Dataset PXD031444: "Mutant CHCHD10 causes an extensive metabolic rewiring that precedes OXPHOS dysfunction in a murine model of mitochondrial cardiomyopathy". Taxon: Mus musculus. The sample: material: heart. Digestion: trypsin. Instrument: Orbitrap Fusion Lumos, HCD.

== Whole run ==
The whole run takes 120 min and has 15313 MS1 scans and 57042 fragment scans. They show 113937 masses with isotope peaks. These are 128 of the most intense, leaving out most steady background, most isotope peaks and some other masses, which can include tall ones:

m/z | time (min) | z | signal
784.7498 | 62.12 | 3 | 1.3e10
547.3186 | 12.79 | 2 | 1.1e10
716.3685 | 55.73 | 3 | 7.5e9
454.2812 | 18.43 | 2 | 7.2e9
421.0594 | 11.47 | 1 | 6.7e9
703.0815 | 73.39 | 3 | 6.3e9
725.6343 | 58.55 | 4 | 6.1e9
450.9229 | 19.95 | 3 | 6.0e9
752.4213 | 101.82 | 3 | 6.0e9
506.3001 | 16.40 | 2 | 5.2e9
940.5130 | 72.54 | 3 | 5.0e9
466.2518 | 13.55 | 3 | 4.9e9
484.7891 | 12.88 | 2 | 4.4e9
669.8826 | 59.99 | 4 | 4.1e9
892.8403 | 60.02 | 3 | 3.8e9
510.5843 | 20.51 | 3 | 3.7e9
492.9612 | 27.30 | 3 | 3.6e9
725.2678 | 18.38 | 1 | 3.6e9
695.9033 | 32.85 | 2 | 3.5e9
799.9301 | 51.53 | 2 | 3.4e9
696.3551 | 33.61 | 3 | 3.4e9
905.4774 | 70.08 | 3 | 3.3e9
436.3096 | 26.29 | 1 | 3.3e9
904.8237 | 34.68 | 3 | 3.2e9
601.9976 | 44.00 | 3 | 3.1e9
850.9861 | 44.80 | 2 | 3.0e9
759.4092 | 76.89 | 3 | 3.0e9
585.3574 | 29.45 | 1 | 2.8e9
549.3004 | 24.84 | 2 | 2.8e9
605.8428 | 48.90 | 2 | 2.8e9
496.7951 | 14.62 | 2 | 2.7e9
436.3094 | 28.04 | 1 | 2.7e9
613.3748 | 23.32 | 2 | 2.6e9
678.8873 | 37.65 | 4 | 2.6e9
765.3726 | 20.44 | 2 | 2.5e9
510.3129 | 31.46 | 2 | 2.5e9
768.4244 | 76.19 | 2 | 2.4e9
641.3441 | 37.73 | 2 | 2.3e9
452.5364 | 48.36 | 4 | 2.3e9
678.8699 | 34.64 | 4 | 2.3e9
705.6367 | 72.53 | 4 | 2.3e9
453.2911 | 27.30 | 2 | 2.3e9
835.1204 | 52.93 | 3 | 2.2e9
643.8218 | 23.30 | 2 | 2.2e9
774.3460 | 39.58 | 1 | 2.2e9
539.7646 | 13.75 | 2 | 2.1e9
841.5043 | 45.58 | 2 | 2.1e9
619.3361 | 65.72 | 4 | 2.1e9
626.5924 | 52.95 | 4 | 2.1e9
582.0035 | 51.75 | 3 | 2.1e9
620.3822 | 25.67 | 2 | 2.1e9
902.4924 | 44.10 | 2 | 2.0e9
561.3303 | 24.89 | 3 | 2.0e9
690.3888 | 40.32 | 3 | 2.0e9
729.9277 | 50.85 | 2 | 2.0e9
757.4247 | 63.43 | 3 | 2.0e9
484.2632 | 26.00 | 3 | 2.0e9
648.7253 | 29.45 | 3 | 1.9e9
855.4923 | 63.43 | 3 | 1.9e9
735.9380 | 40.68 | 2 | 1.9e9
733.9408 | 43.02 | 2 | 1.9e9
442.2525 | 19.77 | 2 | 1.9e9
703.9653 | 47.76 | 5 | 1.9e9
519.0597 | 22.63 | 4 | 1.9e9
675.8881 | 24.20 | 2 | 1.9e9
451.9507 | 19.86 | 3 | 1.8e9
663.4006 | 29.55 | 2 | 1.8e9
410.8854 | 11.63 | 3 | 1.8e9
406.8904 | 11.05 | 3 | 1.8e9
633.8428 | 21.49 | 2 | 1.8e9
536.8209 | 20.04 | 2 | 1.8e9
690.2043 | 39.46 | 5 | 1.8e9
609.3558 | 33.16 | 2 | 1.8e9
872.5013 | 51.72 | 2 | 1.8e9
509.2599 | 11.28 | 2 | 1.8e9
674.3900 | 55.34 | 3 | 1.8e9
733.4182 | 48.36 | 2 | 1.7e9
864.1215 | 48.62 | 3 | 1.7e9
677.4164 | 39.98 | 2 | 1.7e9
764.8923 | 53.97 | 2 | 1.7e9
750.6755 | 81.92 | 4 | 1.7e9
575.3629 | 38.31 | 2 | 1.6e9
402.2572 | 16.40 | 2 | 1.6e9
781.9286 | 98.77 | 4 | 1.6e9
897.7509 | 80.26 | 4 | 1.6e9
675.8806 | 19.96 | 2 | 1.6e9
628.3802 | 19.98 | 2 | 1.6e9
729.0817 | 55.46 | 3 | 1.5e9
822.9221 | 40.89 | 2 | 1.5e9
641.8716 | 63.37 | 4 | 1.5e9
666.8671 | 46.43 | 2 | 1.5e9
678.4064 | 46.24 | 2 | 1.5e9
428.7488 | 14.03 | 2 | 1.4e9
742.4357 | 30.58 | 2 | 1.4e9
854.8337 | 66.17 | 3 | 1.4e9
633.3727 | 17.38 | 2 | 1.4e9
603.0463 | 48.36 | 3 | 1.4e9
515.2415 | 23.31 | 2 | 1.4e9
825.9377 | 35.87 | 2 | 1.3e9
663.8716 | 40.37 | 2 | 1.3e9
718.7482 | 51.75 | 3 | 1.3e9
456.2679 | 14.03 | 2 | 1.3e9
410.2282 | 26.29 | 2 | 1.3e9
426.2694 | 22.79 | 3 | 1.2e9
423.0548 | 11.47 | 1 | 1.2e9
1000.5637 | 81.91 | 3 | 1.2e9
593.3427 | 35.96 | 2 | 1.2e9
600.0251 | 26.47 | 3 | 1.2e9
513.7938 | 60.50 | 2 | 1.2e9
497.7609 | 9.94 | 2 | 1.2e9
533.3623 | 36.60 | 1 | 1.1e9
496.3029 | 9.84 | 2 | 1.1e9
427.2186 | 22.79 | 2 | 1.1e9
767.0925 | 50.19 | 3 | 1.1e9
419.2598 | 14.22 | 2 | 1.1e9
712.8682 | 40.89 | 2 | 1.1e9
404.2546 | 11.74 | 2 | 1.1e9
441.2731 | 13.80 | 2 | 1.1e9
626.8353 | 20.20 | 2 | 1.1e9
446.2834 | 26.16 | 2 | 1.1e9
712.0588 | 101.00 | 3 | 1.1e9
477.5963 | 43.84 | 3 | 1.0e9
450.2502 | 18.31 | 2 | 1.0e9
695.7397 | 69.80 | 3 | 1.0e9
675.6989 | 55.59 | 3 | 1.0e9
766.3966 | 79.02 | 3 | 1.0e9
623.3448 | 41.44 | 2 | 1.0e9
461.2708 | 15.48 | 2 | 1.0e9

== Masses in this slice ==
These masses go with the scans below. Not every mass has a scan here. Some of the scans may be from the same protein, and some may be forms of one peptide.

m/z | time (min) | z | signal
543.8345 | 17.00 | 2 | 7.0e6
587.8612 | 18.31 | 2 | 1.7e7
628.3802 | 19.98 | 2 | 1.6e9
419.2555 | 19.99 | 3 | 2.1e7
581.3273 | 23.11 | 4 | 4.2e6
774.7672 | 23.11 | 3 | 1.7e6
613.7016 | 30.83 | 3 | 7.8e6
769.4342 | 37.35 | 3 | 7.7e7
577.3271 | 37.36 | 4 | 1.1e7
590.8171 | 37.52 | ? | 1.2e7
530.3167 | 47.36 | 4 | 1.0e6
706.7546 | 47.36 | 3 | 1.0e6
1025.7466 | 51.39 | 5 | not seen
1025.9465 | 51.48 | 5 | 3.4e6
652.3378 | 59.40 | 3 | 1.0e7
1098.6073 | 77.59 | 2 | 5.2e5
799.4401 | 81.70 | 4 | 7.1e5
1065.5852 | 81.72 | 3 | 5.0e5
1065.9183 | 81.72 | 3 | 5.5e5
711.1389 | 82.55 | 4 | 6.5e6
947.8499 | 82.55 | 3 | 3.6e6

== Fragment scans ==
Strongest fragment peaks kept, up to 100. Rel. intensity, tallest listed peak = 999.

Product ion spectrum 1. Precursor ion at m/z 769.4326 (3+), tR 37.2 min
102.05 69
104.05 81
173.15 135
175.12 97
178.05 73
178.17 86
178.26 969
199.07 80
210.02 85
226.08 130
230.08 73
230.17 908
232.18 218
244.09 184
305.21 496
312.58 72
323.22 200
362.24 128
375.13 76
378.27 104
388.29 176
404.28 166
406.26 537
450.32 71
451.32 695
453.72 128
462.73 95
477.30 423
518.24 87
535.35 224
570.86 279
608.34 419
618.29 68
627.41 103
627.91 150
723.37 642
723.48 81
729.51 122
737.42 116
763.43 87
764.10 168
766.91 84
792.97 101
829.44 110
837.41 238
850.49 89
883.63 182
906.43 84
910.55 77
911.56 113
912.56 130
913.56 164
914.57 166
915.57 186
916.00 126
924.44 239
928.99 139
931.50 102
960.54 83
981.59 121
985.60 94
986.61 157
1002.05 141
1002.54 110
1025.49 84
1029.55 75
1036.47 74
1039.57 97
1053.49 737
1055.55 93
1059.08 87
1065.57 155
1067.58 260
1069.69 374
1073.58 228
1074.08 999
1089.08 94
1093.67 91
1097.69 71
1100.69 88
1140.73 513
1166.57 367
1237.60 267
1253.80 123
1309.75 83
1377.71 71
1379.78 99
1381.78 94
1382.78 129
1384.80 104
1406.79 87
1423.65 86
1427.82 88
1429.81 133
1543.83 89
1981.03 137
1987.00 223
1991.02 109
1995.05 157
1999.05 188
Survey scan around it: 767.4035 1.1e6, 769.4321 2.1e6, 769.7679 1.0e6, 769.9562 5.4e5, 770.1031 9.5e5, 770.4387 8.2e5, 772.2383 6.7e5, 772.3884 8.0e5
Hits:
- (+304.21)-TAMDNSEIAGEK(+304.21)K(+304.21)	very high, 99%
Fragment matches: 102.05 immonium E | 104.05 immonium M | 305.21 cleaved tag | 378.27 a1 | 406.26 b1 | 451.32 y1 | 477.30 b2 | 535.35 y4(2+) | 570.86 y5(2+) | 608.34 b3 | 627.41 y6(2+) | 627.91 y6(2+) M+1 | 723.37 b4 | 763.43 precursor-H2O(3+) | 837.41 b5 | 883.63 y2 | 906.43 b6-H2O | 924.44 b6 | 1025.49 a7 | 1053.49 b7 | 1069.69 y4 | 1140.73 y5 | 1166.57 b8 | 1237.60 b9 | 1253.80 y6

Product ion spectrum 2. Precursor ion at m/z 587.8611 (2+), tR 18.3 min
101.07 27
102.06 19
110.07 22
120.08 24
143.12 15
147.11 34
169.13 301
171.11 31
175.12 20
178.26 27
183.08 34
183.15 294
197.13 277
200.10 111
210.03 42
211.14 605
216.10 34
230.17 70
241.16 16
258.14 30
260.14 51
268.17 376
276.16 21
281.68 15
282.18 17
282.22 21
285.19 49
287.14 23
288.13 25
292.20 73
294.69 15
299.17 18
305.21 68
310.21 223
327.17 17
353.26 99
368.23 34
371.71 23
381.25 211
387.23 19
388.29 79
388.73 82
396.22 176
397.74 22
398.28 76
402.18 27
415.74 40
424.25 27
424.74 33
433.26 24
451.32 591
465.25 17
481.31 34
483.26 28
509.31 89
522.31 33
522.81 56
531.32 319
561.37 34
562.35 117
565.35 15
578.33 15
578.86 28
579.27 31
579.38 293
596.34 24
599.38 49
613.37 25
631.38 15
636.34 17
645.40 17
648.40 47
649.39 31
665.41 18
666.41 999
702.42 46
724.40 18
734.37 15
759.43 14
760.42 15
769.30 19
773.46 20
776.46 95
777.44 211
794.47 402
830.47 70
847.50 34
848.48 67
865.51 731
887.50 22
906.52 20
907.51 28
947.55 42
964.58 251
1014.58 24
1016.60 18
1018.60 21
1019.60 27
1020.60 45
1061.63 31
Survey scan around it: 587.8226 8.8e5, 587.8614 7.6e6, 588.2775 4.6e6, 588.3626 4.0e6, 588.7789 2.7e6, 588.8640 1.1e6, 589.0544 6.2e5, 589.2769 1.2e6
Hits:
- LPVAQSQK(+304.21)	very high, 99%
Fragment matches: 101.07 immonium Q | 143.12 VA-CO internal | 169.13 PV-CO internal | 171.11 VA internal | 183.15 a2 | 197.13 PV internal | 200.10 AQ internal | 211.14 b2 | 216.10 QS internal | 268.17 PVA internal | 282.22 a3 | 287.14 AQS internal | 292.20 b3-H2O | 299.17 VAQ internal | 305.21 cleaved tag | 310.21 b3 | 353.26 a4 | 381.25 b4 | 388.73 y4-H2O(2+) | 396.22 PVAQ internal | 397.74 y4(2+) | 424.25 y5-H2O(2+) | 424.74 y5-NH3(2+) | 433.26 y5(2+) | 451.32 y1 | 481.31 a5 | 483.26 PVAQS internal | 509.31 b5 | 522.31 y7-H2O(2+) | 522.81 y7-NH3(2+) | 531.32 y7(2+) | 561.37 y2-H2O | 562.35 y2-NH3 | 578.33 b6-H2O | 578.86 precursor-H2O(2+) | 579.38 y2 | 596.34 b6 | 648.40 y3-H2O | 649.39 y3-NH3 | 666.41 y3 | 724.40 b7 | 776.46 y4-H2O | 777.44 y4-NH3 | 794.47 y4 | 847.50 y5-H2O | 848.48 y5-NH3 | 865.51 y5 | 947.55 y6-NH3 | 964.58 y6 | 1061.63 y7

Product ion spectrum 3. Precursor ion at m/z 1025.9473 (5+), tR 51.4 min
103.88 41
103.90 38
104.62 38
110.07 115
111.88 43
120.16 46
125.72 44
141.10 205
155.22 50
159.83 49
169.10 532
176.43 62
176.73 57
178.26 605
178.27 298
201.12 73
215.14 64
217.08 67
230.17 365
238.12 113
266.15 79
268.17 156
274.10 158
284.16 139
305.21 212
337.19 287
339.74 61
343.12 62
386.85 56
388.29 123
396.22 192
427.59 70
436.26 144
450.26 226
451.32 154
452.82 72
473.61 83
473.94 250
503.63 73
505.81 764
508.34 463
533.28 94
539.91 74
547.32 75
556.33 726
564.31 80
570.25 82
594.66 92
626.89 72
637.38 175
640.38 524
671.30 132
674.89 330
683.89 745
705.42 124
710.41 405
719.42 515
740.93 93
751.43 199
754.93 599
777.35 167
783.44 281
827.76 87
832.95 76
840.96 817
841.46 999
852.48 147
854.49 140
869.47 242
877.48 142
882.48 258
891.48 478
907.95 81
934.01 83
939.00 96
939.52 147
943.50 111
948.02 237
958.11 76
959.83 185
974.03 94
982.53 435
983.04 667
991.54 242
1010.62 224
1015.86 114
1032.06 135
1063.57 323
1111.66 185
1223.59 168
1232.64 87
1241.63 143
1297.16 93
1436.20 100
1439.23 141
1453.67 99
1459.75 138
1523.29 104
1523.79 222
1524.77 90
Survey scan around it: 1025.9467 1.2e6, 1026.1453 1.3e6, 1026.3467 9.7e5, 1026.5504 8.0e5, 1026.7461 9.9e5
Hits:
- (+304.21)-TK(+304.21)GDTPASAAGDTLSVPAPAVQHEDTIK(+304.21)TEC(+57.02)PNTNEGK(+304.21) selected as M+1	high, 85%
- (+304.21)-TK(+304.21)GDTPASAAGDTLSVPAPAVQ(+0.98)HEDTIK(+304.21)TEC(+57.02)PNTNEGK(+304.21)	very low, 10%
Fragment matches (first sequence): 110.07 immonium H | 141.10 PA-CO internal | 169.10 PA internal | 201.12 LS internal | 215.14 TL internal | 217.08 DT internal | 266.15 PAP internal | 268.17 VPA internal | 274.10 GDT internal | 284.16 SVP internal | 305.21 cleaved tag | 337.19 PAPA internal | 396.22 PAVQ internal | 436.26 PAPAV internal | 451.32 y1 | 505.81 b4(2+) | 508.34 y2 | 533.28 PAVQH internal | 547.32 b5-H2O(2+) | 556.33 b5(2+) | 564.31 PAPAVQ internal | 637.38 y3 | 640.38 b7(2+) | 674.89 b8-H2O(2+) | 683.89 b8(2+) | 710.41 b9-H2O(2+) | 719.42 b9(2+) | 751.43 y4 | 754.93 b10(2+) | 783.44 b11(2+) | 827.76 y16(3+) | 840.96 b12(2+) | 841.46 b12(2+) M+1 | 852.48 y5 | 882.48 b13-H2O(2+) | 891.48 b13(2+) | 943.50 y11(2+) | 948.02 b14(2+) | 982.53 b15-H2O(2+) | 983.04 b15-H2O(2+) M+1 | 991.54 b15(2+) | 1010.62 b4 | 1032.06 b16-H2O(2+) | 1063.57 y7 | 1111.66 b5 | 1223.59 y8

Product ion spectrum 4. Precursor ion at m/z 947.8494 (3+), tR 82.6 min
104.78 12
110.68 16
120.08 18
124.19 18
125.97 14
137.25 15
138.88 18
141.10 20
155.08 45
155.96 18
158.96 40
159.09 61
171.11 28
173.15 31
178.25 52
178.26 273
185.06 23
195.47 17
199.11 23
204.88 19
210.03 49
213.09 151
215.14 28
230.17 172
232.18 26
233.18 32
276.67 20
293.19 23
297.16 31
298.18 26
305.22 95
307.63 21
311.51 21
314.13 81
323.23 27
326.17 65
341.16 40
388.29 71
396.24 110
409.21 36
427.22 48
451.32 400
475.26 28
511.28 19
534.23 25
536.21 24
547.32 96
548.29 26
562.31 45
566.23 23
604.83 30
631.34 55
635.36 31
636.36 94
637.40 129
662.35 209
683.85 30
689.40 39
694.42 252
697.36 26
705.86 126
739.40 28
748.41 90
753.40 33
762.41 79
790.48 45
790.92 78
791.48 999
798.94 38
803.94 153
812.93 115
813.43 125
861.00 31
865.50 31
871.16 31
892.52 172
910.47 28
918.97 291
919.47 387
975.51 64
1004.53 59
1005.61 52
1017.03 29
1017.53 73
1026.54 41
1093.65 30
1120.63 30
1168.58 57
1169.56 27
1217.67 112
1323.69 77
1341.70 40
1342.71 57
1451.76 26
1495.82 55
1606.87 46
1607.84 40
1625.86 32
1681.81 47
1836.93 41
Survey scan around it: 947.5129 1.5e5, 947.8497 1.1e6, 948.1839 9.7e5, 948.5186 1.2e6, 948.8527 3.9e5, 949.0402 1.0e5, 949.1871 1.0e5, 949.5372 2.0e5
Hits:
- DDFRK(+304.21)ELDSITPDITPGWK(+304.21)	very high, 99%
Fragment matches: 120.08 immonium F | 155.08 PG internal | 159.09 immonium W | 171.11 TP-CO internal | 199.11 TP internal | 213.09 PD internal | 215.14 IT internal | 305.22 cleaved tag | 314.13 TPD internal | 326.17 PDI internal | 341.16 PGW internal | 396.24 y4(2+) | 427.22 ITPD internal | 451.32 y1 | 475.26 b5-NH3(2+) | 534.23 b4 | 548.29 b6(2+) | 604.83 b7(2+) | 637.40 y2 | 662.35 b8(2+) | 694.42 y3 | 697.36 b9-NH3(2+) | 705.86 b9(2+) | 753.40 b10-H2O(2+) | 762.41 b10(2+) | 791.48 y4 | 812.93 b11(2+) | 813.43 b11(2+) M+1 | 871.16 y17(3+) | 892.52 y5 | 918.97 b13(2+) | 919.47 b13(2+) M+1 | 975.51 b14(2+) | 1005.61 y6 | 1017.03 b15-H2O(2+) | 1120.63 y7 | 1217.67 y8 | 1323.69 b8 | 1836.93 b13

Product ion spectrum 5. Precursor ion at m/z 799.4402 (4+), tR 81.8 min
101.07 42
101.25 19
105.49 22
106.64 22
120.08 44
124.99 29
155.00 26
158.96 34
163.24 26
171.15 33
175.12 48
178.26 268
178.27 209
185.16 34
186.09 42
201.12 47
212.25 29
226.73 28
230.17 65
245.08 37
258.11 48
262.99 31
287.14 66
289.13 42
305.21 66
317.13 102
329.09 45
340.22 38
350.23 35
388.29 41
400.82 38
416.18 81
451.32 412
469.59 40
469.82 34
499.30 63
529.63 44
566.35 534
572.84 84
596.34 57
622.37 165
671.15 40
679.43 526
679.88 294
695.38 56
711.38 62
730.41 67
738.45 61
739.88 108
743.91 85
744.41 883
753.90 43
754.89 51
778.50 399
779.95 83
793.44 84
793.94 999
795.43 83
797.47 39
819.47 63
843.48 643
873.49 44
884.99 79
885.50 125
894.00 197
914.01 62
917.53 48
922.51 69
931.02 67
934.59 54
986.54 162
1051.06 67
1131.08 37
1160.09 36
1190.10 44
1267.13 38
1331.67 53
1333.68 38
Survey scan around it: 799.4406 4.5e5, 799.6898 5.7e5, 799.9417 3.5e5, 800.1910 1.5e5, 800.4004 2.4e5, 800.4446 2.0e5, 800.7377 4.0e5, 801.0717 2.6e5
Hits:
- (+304.21)-EK(+304.21)MFVDEVVTGQEC(+57.02)GVVLDK(+304.21)	very high, 99%
Fragment matches: 101.07 immonium Q | 120.08 immonium F | 186.09 GQ internal | 201.12 VT internal | 245.08 DE internal | 258.11 QE internal | 287.14 TGQ internal | 305.21 cleaved tag | 317.13 C(+57.02)GV internal | 340.22 y3(2+) | 416.18 TGQE internal | 451.32 y1 | 499.30 b3(2+) | 566.35 y2 | 572.84 b4(2+) | 622.37 b5(2+) | 679.43 y3 | 679.88 b6(2+) | 744.41 b7(2+) | 778.50 y4 | 793.94 b8(2+) | 843.48 b9(2+) | 884.99 b10-H2O(2+) | 885.50 b10-H2O(2+) M+1 | 894.00 b10(2+) | 922.51 b11(2+) | 934.59 y6 | 986.54 b12(2+) | 1051.06 b13(2+) | 1131.08 b14(2+)

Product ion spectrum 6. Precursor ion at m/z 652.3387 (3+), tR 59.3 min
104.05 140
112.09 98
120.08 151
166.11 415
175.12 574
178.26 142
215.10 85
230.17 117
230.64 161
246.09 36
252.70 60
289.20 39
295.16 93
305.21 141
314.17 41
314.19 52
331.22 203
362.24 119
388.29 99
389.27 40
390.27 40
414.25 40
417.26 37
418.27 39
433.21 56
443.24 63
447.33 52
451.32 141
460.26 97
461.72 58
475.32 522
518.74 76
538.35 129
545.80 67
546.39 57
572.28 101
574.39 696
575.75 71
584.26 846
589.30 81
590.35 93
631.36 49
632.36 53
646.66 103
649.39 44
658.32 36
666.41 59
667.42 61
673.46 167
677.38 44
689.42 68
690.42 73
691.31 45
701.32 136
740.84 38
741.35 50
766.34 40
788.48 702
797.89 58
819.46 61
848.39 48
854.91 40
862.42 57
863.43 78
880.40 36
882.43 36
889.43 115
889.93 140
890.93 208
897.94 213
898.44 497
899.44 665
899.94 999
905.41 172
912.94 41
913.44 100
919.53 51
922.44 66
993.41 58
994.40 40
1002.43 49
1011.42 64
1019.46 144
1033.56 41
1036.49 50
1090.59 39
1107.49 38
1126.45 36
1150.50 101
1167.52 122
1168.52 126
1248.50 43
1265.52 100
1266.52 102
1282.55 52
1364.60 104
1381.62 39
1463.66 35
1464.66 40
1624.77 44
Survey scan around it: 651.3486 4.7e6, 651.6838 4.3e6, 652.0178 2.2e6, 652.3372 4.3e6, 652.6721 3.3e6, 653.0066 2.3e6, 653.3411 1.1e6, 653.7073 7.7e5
Hits:
- (+304.21)-GLVVDMNGFEEERR	very high, 99%
Fragment matches: 104.05 immonium M | 112.09 immonium R-NH3 | 120.08 immonium F | 166.11 y2(2+) | 175.12 y1 | 215.10 VD internal | 230.64 y3(2+) | 246.09 MN internal | 295.16 y4(2+) | 305.21 cleaved tag | 314.17 VVD internal | 314.19 y2-NH3 | 331.22 y2 | 362.24 b1 | 433.21 y6(2+) | 443.24 y3-NH3 | 447.33 a2 | 460.26 y3 | 461.72 y7(2+) | 475.32 b2 | 518.74 y8(2+) | 546.39 a3 | 572.28 y4-NH3 | 574.39 b3 | 575.75 y9-NH3(2+) | 584.26 y9(2+) | 589.30 y4 | 646.66 precursor-NH3(3+) | 673.46 b4 | 691.31 y11(2+) | 701.32 y5-NH3 | 740.84 y12(2+) | 741.35 y12(2+) M+1 | 788.48 b5 | 848.39 y6-NH3 | 882.43 b13-NH3(2+) | 905.41 y7-NH3 | 919.53 b6 | 922.44 y7 | 1019.46 y8-NH3 | 1033.56 b7 | 1036.49 y8 | 1090.59 b8 | 1150.50 y9-NH3 | 1167.52 y9 | 1168.52 y9 M+1 | 1265.52 y10-NH3 | 1266.52 y10-NH3 M+1 | 1282.55 y10 | 1364.60 y11-NH3 | 1381.62 y11 | 1463.66 y12-NH3 | 1464.66 y12-NH3 M+1

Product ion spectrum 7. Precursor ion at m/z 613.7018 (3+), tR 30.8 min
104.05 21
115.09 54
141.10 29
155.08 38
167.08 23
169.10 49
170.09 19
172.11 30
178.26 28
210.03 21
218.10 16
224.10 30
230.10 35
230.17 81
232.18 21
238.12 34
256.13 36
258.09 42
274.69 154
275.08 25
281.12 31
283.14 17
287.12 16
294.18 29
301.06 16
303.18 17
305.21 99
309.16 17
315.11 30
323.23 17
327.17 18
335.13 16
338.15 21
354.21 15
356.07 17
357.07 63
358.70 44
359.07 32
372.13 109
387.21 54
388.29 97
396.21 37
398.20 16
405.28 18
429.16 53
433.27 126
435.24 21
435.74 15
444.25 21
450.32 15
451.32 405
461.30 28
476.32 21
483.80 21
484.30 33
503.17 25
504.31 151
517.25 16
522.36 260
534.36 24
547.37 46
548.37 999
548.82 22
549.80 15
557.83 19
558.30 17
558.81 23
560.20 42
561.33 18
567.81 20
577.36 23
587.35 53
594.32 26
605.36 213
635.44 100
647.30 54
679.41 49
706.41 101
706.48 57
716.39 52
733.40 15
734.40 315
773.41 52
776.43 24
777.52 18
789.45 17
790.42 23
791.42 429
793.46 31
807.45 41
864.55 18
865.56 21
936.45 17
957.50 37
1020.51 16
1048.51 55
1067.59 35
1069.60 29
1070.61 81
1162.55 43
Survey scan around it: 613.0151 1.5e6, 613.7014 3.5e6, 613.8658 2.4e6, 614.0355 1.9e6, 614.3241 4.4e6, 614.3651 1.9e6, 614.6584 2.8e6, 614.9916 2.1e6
Hits:
- TK(+304.21)GDTPASAALAK(+304.21)	very high, 99%
Fragment matches: 305.21 cleaved tag | 451.32 y1 | 522.36 y2 | 534.36 b2 | 558.30 b9-H2O(2+) | 558.81 b9-H2O(2+) M+1 | 635.44 y3 | 706.41 b4 | 706.48 y4 | 777.52 y5 | 789.45 b5-H2O | 790.42 b5-NH3 | 807.45 b5 | 864.55 y6

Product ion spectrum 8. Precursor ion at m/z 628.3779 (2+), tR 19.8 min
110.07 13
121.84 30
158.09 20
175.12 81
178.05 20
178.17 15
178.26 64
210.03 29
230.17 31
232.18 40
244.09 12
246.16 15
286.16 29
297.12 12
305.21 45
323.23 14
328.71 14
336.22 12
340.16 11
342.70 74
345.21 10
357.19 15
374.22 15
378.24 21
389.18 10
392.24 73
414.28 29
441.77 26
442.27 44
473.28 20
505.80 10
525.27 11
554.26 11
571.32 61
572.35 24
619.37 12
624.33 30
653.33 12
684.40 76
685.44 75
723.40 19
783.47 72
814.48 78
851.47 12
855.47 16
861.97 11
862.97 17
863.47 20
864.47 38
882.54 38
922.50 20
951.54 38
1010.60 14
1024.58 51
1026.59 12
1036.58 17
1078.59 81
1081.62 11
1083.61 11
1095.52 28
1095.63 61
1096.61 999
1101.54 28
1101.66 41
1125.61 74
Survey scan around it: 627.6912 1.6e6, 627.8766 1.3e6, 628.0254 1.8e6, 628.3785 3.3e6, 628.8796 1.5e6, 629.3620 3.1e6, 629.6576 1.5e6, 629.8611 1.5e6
Hits:
- (+304.21)-HELVVQAR	very high, 99%
Fragment matches: 110.07 immonium H | 158.09 y1-NH3 | 175.12 y1 | 246.16 y2 | 305.21 cleaved tag | 357.19 y3-NH3 | 374.22 y3 | 392.24 b4(2+) | 414.28 a1 | 441.77 b5(2+) | 442.27 b1 | 473.28 y4 | 505.80 b6(2+) | 571.32 b2 | 572.35 y5 | 619.37 precursor-H2O(2+) | 684.40 b3 | 685.44 y6 | 783.47 b4 | 814.48 y7 | 882.54 b5 | 1010.60 b6

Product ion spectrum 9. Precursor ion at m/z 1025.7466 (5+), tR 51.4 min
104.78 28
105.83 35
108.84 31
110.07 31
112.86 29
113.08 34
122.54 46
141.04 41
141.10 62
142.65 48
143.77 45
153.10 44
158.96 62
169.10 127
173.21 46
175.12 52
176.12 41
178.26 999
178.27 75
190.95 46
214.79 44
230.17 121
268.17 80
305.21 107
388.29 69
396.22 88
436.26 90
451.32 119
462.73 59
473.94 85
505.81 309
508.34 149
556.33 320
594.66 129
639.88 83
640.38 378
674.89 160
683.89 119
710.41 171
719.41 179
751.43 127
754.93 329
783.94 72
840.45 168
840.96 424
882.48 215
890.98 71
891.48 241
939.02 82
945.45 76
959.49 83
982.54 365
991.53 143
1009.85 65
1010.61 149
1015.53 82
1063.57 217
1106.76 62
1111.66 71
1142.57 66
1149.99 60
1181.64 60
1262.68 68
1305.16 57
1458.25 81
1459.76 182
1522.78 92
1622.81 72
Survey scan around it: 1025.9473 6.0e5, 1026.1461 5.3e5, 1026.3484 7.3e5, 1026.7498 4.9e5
Hits:
- (+304.21)-TK(+304.21)GDTPASAAGDTLSVPAPAVQHEDTIK(+304.21)TEC(+57.02)PNTNEGK(+304.21)	high, 90%
Fragment matches: 110.07 immonium H | 141.10 PA-CO internal | 169.10 PA internal | 268.17 VPA internal | 305.21 cleaved tag | 396.22 PAVQ internal | 436.26 PAPAV internal | 451.32 y1 | 505.81 b4(2+) | 508.34 y2 | 556.33 b5(2+) | 640.38 b7(2+) | 674.89 b8-H2O(2+) | 683.89 b8(2+) | 710.41 b9-H2O(2+) | 719.41 b9(2+) | 751.43 y4 | 754.93 b10(2+) | 840.96 b12(2+) | 882.48 b13-H2O(2+) | 891.48 b13(2+) | 939.02 b14-H2O(2+) | 959.49 y20(3+) | 982.54 b15-H2O(2+) | 991.53 b15(2+) | 1010.61 b4 | 1015.53 y22(3+) | 1063.57 y7 | 1111.66 b5 | 1305.16 y17(2+) | 1522.78 y22(2+)

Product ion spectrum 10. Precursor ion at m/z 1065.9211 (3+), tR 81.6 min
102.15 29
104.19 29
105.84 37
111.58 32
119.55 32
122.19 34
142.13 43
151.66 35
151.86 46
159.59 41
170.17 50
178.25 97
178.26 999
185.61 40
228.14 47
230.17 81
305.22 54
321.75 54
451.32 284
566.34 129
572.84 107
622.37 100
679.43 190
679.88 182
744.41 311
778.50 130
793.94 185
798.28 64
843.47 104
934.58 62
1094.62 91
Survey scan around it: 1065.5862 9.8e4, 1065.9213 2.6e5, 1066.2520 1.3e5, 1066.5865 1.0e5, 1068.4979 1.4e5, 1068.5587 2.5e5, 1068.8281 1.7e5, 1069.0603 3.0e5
Hits:
- (+304.21)-EK(+304.21)MFVDEVVTGQEC(+57.02)GVVLDK(+304.21) selected as M+1	very high, 98%
Fragment matches: 305.22 cleaved tag | 451.32 y1 | 566.34 y2 | 572.84 b4(2+) | 622.37 b5(2+) | 679.43 y3 | 679.88 b6(2+) | 744.41 b7(2+) | 778.50 y4 | 793.94 b8(2+) | 843.47 b9(2+) | 934.58 y6 | 1094.62 y7

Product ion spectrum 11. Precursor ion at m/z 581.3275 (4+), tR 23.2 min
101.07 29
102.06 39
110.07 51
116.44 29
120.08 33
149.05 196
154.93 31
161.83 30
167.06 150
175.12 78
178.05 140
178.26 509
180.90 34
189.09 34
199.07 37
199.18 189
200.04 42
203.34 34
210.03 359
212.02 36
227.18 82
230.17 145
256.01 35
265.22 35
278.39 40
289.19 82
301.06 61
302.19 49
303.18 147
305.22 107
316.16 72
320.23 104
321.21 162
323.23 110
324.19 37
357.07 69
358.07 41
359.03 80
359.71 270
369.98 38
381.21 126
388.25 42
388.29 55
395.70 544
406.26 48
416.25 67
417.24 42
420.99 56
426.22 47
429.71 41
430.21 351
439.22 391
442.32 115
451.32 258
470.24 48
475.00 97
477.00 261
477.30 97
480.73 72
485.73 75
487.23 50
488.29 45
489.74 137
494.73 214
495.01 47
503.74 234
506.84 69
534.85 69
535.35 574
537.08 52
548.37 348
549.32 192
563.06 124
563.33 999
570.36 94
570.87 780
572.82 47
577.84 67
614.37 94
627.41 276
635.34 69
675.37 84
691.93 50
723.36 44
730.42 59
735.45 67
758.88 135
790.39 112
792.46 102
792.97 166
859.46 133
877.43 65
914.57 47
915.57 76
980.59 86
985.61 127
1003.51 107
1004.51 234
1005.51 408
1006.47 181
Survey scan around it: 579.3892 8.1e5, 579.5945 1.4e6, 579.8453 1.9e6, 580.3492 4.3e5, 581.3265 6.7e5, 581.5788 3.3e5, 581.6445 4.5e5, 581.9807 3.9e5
Relative to scan 1, this peptide measures about 16.00 Da heavier. The peaks in common include scan 1's b1, b2, y1, y4(2+), y5(2+) and y6(2+).
Hits:
- (+304.21)-TAM(+15.99)DNSEIAGEK(+304.21)K(+304.21)	very high, 99%
Fragment matches: 102.06 immonium E | 305.22 cleaved tag | 406.26 b1 | 442.32 y2(2+) | 451.32 y1 | 477.30 b2 | 506.84 y3(2+) | 535.35 y4(2+) | 570.87 y5(2+) | 627.41 y6(2+) | 675.37 b4-CH4SO | 691.93 y7(2+) | 735.45 y8(2+) | 792.46 y9(2+) | 792.97 y9(2+) M+1

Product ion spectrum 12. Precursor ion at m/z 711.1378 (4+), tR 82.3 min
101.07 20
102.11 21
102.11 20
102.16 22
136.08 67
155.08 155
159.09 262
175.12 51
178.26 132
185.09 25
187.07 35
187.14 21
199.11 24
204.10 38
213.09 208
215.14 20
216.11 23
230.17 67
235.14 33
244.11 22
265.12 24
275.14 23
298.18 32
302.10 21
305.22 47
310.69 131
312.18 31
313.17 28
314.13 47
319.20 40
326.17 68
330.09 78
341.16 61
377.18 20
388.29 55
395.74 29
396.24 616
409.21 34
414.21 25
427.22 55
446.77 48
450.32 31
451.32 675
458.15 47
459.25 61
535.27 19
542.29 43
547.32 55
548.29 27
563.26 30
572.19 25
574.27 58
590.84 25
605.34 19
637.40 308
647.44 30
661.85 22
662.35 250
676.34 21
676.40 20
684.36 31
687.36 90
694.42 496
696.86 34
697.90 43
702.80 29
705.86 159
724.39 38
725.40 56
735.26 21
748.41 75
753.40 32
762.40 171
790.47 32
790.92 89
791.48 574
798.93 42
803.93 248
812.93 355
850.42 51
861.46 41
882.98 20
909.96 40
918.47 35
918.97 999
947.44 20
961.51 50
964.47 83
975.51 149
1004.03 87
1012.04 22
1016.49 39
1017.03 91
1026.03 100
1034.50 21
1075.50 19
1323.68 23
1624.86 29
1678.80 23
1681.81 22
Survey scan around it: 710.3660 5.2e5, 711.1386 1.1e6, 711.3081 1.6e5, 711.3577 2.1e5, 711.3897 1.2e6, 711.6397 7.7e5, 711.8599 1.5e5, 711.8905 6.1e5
Same neutral mass as scan 4, in a different charge state and at about the same time. Shared peaks include scan 4's b11(2+), b13(2+), b14(2+), y1, y2, y3, y4 and y4(2+).
Hits:
- DDFRK(+304.21)ELDSITPDITPGWK(+304.21)	very high, 99%
Fragment matches: 155.08 PG internal | 159.09 immonium W | 185.09 PD-CO internal | 187.14 IT-CO internal | 199.11 TP internal | 213.09 PD internal | 215.14 IT internal | 216.11 GW-CO internal | 244.11 GW internal | 305.22 cleaved tag | 310.69 y2-NH3(2+) | 314.13 TPD internal | 319.20 y2(2+) | 326.17 PDI internal | 341.16 PGW internal | 396.24 y4(2+) | 427.22 ITPD internal | 446.77 y5(2+) | 451.32 y1 | 542.29 b11(3+) | 548.29 b6(2+) | 637.40 y2 | 662.35 b8(2+) | 684.36 b15(3+) | 694.42 y3 | 696.86 b9-H2O(2+) | 705.86 b9(2+) | 753.40 b10-H2O(2+) | 762.40 b10(2+) | 791.48 y4 | 812.93 b11(2+) | 861.46 b12(2+) | 909.96 b13-H2O(2+) | 918.97 b13(2+) | 975.51 b14(2+) | 1017.03 b15-H2O(2+) | 1026.03 b15(2+) | 1323.68 b8 | 1624.86 b11

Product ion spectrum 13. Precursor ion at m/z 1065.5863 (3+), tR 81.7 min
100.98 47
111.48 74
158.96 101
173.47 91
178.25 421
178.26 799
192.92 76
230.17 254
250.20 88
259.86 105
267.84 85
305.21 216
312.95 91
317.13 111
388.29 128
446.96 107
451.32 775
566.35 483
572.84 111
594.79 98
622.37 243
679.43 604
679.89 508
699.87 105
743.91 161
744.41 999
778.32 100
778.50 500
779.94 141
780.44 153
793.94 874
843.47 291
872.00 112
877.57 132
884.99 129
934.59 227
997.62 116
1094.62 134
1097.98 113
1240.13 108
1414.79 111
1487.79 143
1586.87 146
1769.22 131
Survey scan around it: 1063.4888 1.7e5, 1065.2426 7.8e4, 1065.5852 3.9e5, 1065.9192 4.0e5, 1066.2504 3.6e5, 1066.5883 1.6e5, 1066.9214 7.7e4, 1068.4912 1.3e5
The same neutral mass as scan 5, at another charge and at about the same time. Recurring here: that scan's b7(2+), b8(2+), b9(2+), y1, y2, y3, y4 and y6.
Hits:
- (+304.21)-EK(+304.21)MFVDEVVTGQEC(+57.02)GVVLDK(+304.21)	very high, 99%
Fragment matches: 305.21 cleaved tag | 317.13 C(+57.02)GV internal | 451.32 y1 | 566.35 y2 | 572.84 b4(2+) | 622.37 b5(2+) | 679.43 y3 | 679.89 b6(2+) | 744.41 b7(2+) | 778.50 y4 | 793.94 b8(2+) | 843.47 b9(2+) | 877.57 y5 | 884.99 b10-H2O(2+) | 934.59 y6 | 1094.62 y7 | 1487.79 b7 | 1586.87 b8

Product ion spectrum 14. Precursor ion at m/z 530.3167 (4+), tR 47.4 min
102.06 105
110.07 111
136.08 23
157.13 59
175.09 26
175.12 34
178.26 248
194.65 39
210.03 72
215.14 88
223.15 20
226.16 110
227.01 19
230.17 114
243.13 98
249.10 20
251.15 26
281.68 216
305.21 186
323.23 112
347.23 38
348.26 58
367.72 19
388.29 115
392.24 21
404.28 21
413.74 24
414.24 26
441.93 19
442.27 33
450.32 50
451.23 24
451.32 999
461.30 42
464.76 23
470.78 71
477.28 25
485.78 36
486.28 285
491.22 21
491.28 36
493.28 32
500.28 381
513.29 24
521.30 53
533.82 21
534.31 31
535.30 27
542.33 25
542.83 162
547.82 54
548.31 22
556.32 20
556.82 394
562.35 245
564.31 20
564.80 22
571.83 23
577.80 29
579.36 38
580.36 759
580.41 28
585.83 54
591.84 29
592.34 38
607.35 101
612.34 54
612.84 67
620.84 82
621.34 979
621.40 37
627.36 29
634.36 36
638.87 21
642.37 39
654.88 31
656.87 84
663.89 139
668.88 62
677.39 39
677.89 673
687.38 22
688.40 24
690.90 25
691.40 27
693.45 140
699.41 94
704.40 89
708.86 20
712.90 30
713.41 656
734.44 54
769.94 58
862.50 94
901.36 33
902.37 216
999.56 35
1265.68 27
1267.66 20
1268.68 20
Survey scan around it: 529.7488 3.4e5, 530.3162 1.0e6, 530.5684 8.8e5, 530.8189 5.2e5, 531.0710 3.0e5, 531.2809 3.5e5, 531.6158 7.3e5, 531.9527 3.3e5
Hits:
- ATEK(+304.21)QHIELALEK(+304.21)	very high, 99%
Fragment matches: 102.06 immonium E | 110.07 immonium H | 215.14 IE-CO internal | 223.15 HI-CO internal | 226.16 y1(2+) | 243.13 IE internal | 251.15 HI internal | 281.68 y2-H2O(2+) | 305.21 cleaved tag | 347.23 y3(2+) | 367.72 b4(2+) | 451.32 y1 | 491.28 b6-H2O(2+) | 493.28 HIEL internal | 500.28 b6(2+) | 547.82 b7-H2O(2+) | 548.31 b7-NH3(2+) | 556.82 b7(2+) | 562.35 y2-H2O | 580.36 y2 | 612.34 b8-H2O(2+) | 612.84 b8-NH3(2+) | 621.34 b8(2+) | 668.88 b9-H2O(2+) | 677.89 b9(2+) | 693.45 y3 | 704.40 b10-H2O(2+) | 713.41 b10(2+) | 734.44 b4 | 769.94 b11(2+) | 862.50 b5 | 999.56 b6

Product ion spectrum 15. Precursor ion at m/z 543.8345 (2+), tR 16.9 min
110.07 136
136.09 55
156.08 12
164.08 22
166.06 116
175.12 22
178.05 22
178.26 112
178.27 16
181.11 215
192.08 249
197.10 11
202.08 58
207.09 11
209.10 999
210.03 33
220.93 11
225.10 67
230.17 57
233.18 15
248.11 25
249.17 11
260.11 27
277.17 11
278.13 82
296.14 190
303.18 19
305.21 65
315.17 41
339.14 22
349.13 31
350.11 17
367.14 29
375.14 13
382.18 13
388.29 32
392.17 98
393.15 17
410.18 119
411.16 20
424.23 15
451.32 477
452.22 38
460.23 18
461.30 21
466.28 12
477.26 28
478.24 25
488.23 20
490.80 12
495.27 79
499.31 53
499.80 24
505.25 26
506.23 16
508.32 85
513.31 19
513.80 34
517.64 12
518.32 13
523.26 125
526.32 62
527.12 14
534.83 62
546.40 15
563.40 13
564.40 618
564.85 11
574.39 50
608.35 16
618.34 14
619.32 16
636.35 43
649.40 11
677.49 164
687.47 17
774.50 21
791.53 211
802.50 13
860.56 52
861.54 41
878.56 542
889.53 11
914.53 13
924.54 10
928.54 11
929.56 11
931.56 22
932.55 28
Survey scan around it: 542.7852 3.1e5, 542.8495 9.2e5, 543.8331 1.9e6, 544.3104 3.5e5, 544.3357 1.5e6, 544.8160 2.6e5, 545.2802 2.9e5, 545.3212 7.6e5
Hits:
- AHSNILK(+304.21)	very high, 99%
Fragment matches: 110.07 immonium H | 181.11 a2 | 197.10 HS-CO internal | 202.08 SN internal | 207.09 HS-H2O internal | 209.10 b2 | 225.10 HS internal | 278.13 b3-H2O | 296.14 b3 | 305.21 cleaved tag | 315.17 SNI internal | 339.14 HSN internal | 382.18 a4 | 392.17 b4-H2O | 393.15 b4-NH3 | 410.18 b4 | 451.32 y1 | 452.22 HSNI internal | 495.27 a5 | 499.31 y6-H2O(2+) | 499.80 y6-NH3(2+) | 505.25 b5-H2O | 506.23 b5-NH3 | 508.32 y6(2+) | 523.26 b5 | 534.83 precursor-H2O(2+) | 546.40 y2-H2O | 564.40 y2 | 608.35 a6 | 618.34 b6-H2O | 619.32 b6-NH3 | 636.35 b6 | 677.49 y3 | 774.50 y4-NH3 | 791.53 y4 | 860.56 y5-H2O | 861.54 y5-NH3 | 878.56 y5

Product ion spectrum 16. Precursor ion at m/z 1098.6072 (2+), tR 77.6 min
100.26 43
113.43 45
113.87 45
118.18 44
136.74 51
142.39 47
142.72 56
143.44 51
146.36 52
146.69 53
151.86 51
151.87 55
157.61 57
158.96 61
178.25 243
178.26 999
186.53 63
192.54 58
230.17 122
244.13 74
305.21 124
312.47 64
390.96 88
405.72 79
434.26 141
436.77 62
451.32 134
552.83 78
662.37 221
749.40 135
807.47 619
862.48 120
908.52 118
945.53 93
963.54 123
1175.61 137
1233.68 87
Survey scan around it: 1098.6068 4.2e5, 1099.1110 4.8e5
Hits:
- (+304.21)-ELDSITPDITP(+15.99)GWK(+304.21)	moderate, 65%
- (+304.21)-ELDSITPDITPGW(+15.99)K(+304.21)	very low, 10%
Fragment matches (first sequence): 305.21 cleaved tag | 434.26 b1 | 451.32 y1 | 662.37 b3 | 749.40 b4 | 807.47 y4 | 862.48 b5 | 908.52 y5 | 945.53 b6-H2O | 963.54 b6 | 1175.61 b8 | 1233.68 y8

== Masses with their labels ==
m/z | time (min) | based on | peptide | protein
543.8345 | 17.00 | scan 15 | AHSNILK(+304.21) | Immt
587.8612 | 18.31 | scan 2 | LPVAQSQK(+304.21) | Immt
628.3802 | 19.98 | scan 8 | (+304.21)-HELVVQAR | Immt (or a close relative)
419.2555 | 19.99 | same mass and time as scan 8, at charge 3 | (+304.21)-HELVVQAR | Immt (or a close relative)
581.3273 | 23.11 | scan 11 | (+304.21)-TAM(+15.99)DNSEIAGEK(+304.21)K(+304.21) | Immt
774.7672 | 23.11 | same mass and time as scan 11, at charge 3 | (+304.21)-TAM(+15.99)DNSEIAGEK(+304.21)K(+304.21) | Immt
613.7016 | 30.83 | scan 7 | TK(+304.21)GDTPASAALAK(+304.21) | a variant or close relative of Immt
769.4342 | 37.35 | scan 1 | (+304.21)-TAMDNSEIAGEK(+304.21)K(+304.21) | Immt
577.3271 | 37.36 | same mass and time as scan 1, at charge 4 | (+304.21)-TAMDNSEIAGEK(+304.21)K(+304.21) | Immt
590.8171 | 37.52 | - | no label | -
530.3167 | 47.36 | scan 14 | ATEK(+304.21)QHIELALEK(+304.21) | Immt
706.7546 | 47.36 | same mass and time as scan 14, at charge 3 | ATEK(+304.21)QHIELALEK(+304.21) | Immt
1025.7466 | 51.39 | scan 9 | (+304.21)-TK(+304.21)GDTPASAAGDTLSVPAPAVQHEDTIK(+304.21)TEC(+57.02)PNTNEGK(+304.21) | a variant or close relative of Immt
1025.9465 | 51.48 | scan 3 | (+304.21)-TK(+304.21)GDTPASAAGDTLSVPAPAVQHEDTIK(+304.21)TEC(+57.02)PNTNEGK(+304.21) selected as M+1 | a variant or close relative of Immt
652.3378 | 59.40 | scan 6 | (+304.21)-GLVVDMNGFEEERR | Aars1
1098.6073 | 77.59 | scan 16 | (+304.21)-ELDSITPDITP(+15.99)GWK(+304.21) (uncertain) | Immt, if the peptide is right
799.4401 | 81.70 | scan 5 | (+304.21)-EK(+304.21)MFVDEVVTGQEC(+57.02)GVVLDK(+304.21) | Aars1
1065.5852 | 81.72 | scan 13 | (+304.21)-EK(+304.21)MFVDEVVTGQEC(+57.02)GVVLDK(+304.21) | Aars1
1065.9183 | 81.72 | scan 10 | (+304.21)-EK(+304.21)MFVDEVVTGQEC(+57.02)GVVLDK(+304.21) selected as M+1 | Aars1
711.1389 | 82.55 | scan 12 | DDFRK(+304.21)ELDSITPDITPGWK(+304.21) | Immt
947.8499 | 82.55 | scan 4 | DDFRK(+304.21)ELDSITPDITPGWK(+304.21) | Immt

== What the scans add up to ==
- Scans 1, 2, 3, 4, 7, 8, 9, 11, 12, 14 and 15: 8 peptides of MICOS complex subunit Mic60 (Immt, Q8CAQ8) or of its close relatives. Scan 16 may belong here too.
- Scans 5, 6, 10 and 13: 2 peptides of Alanine--tRNA ligase, cytoplasmic (Aars1, Q8BGQ7). These scans cover residues 433-446 and 512-531 of its 968 residues.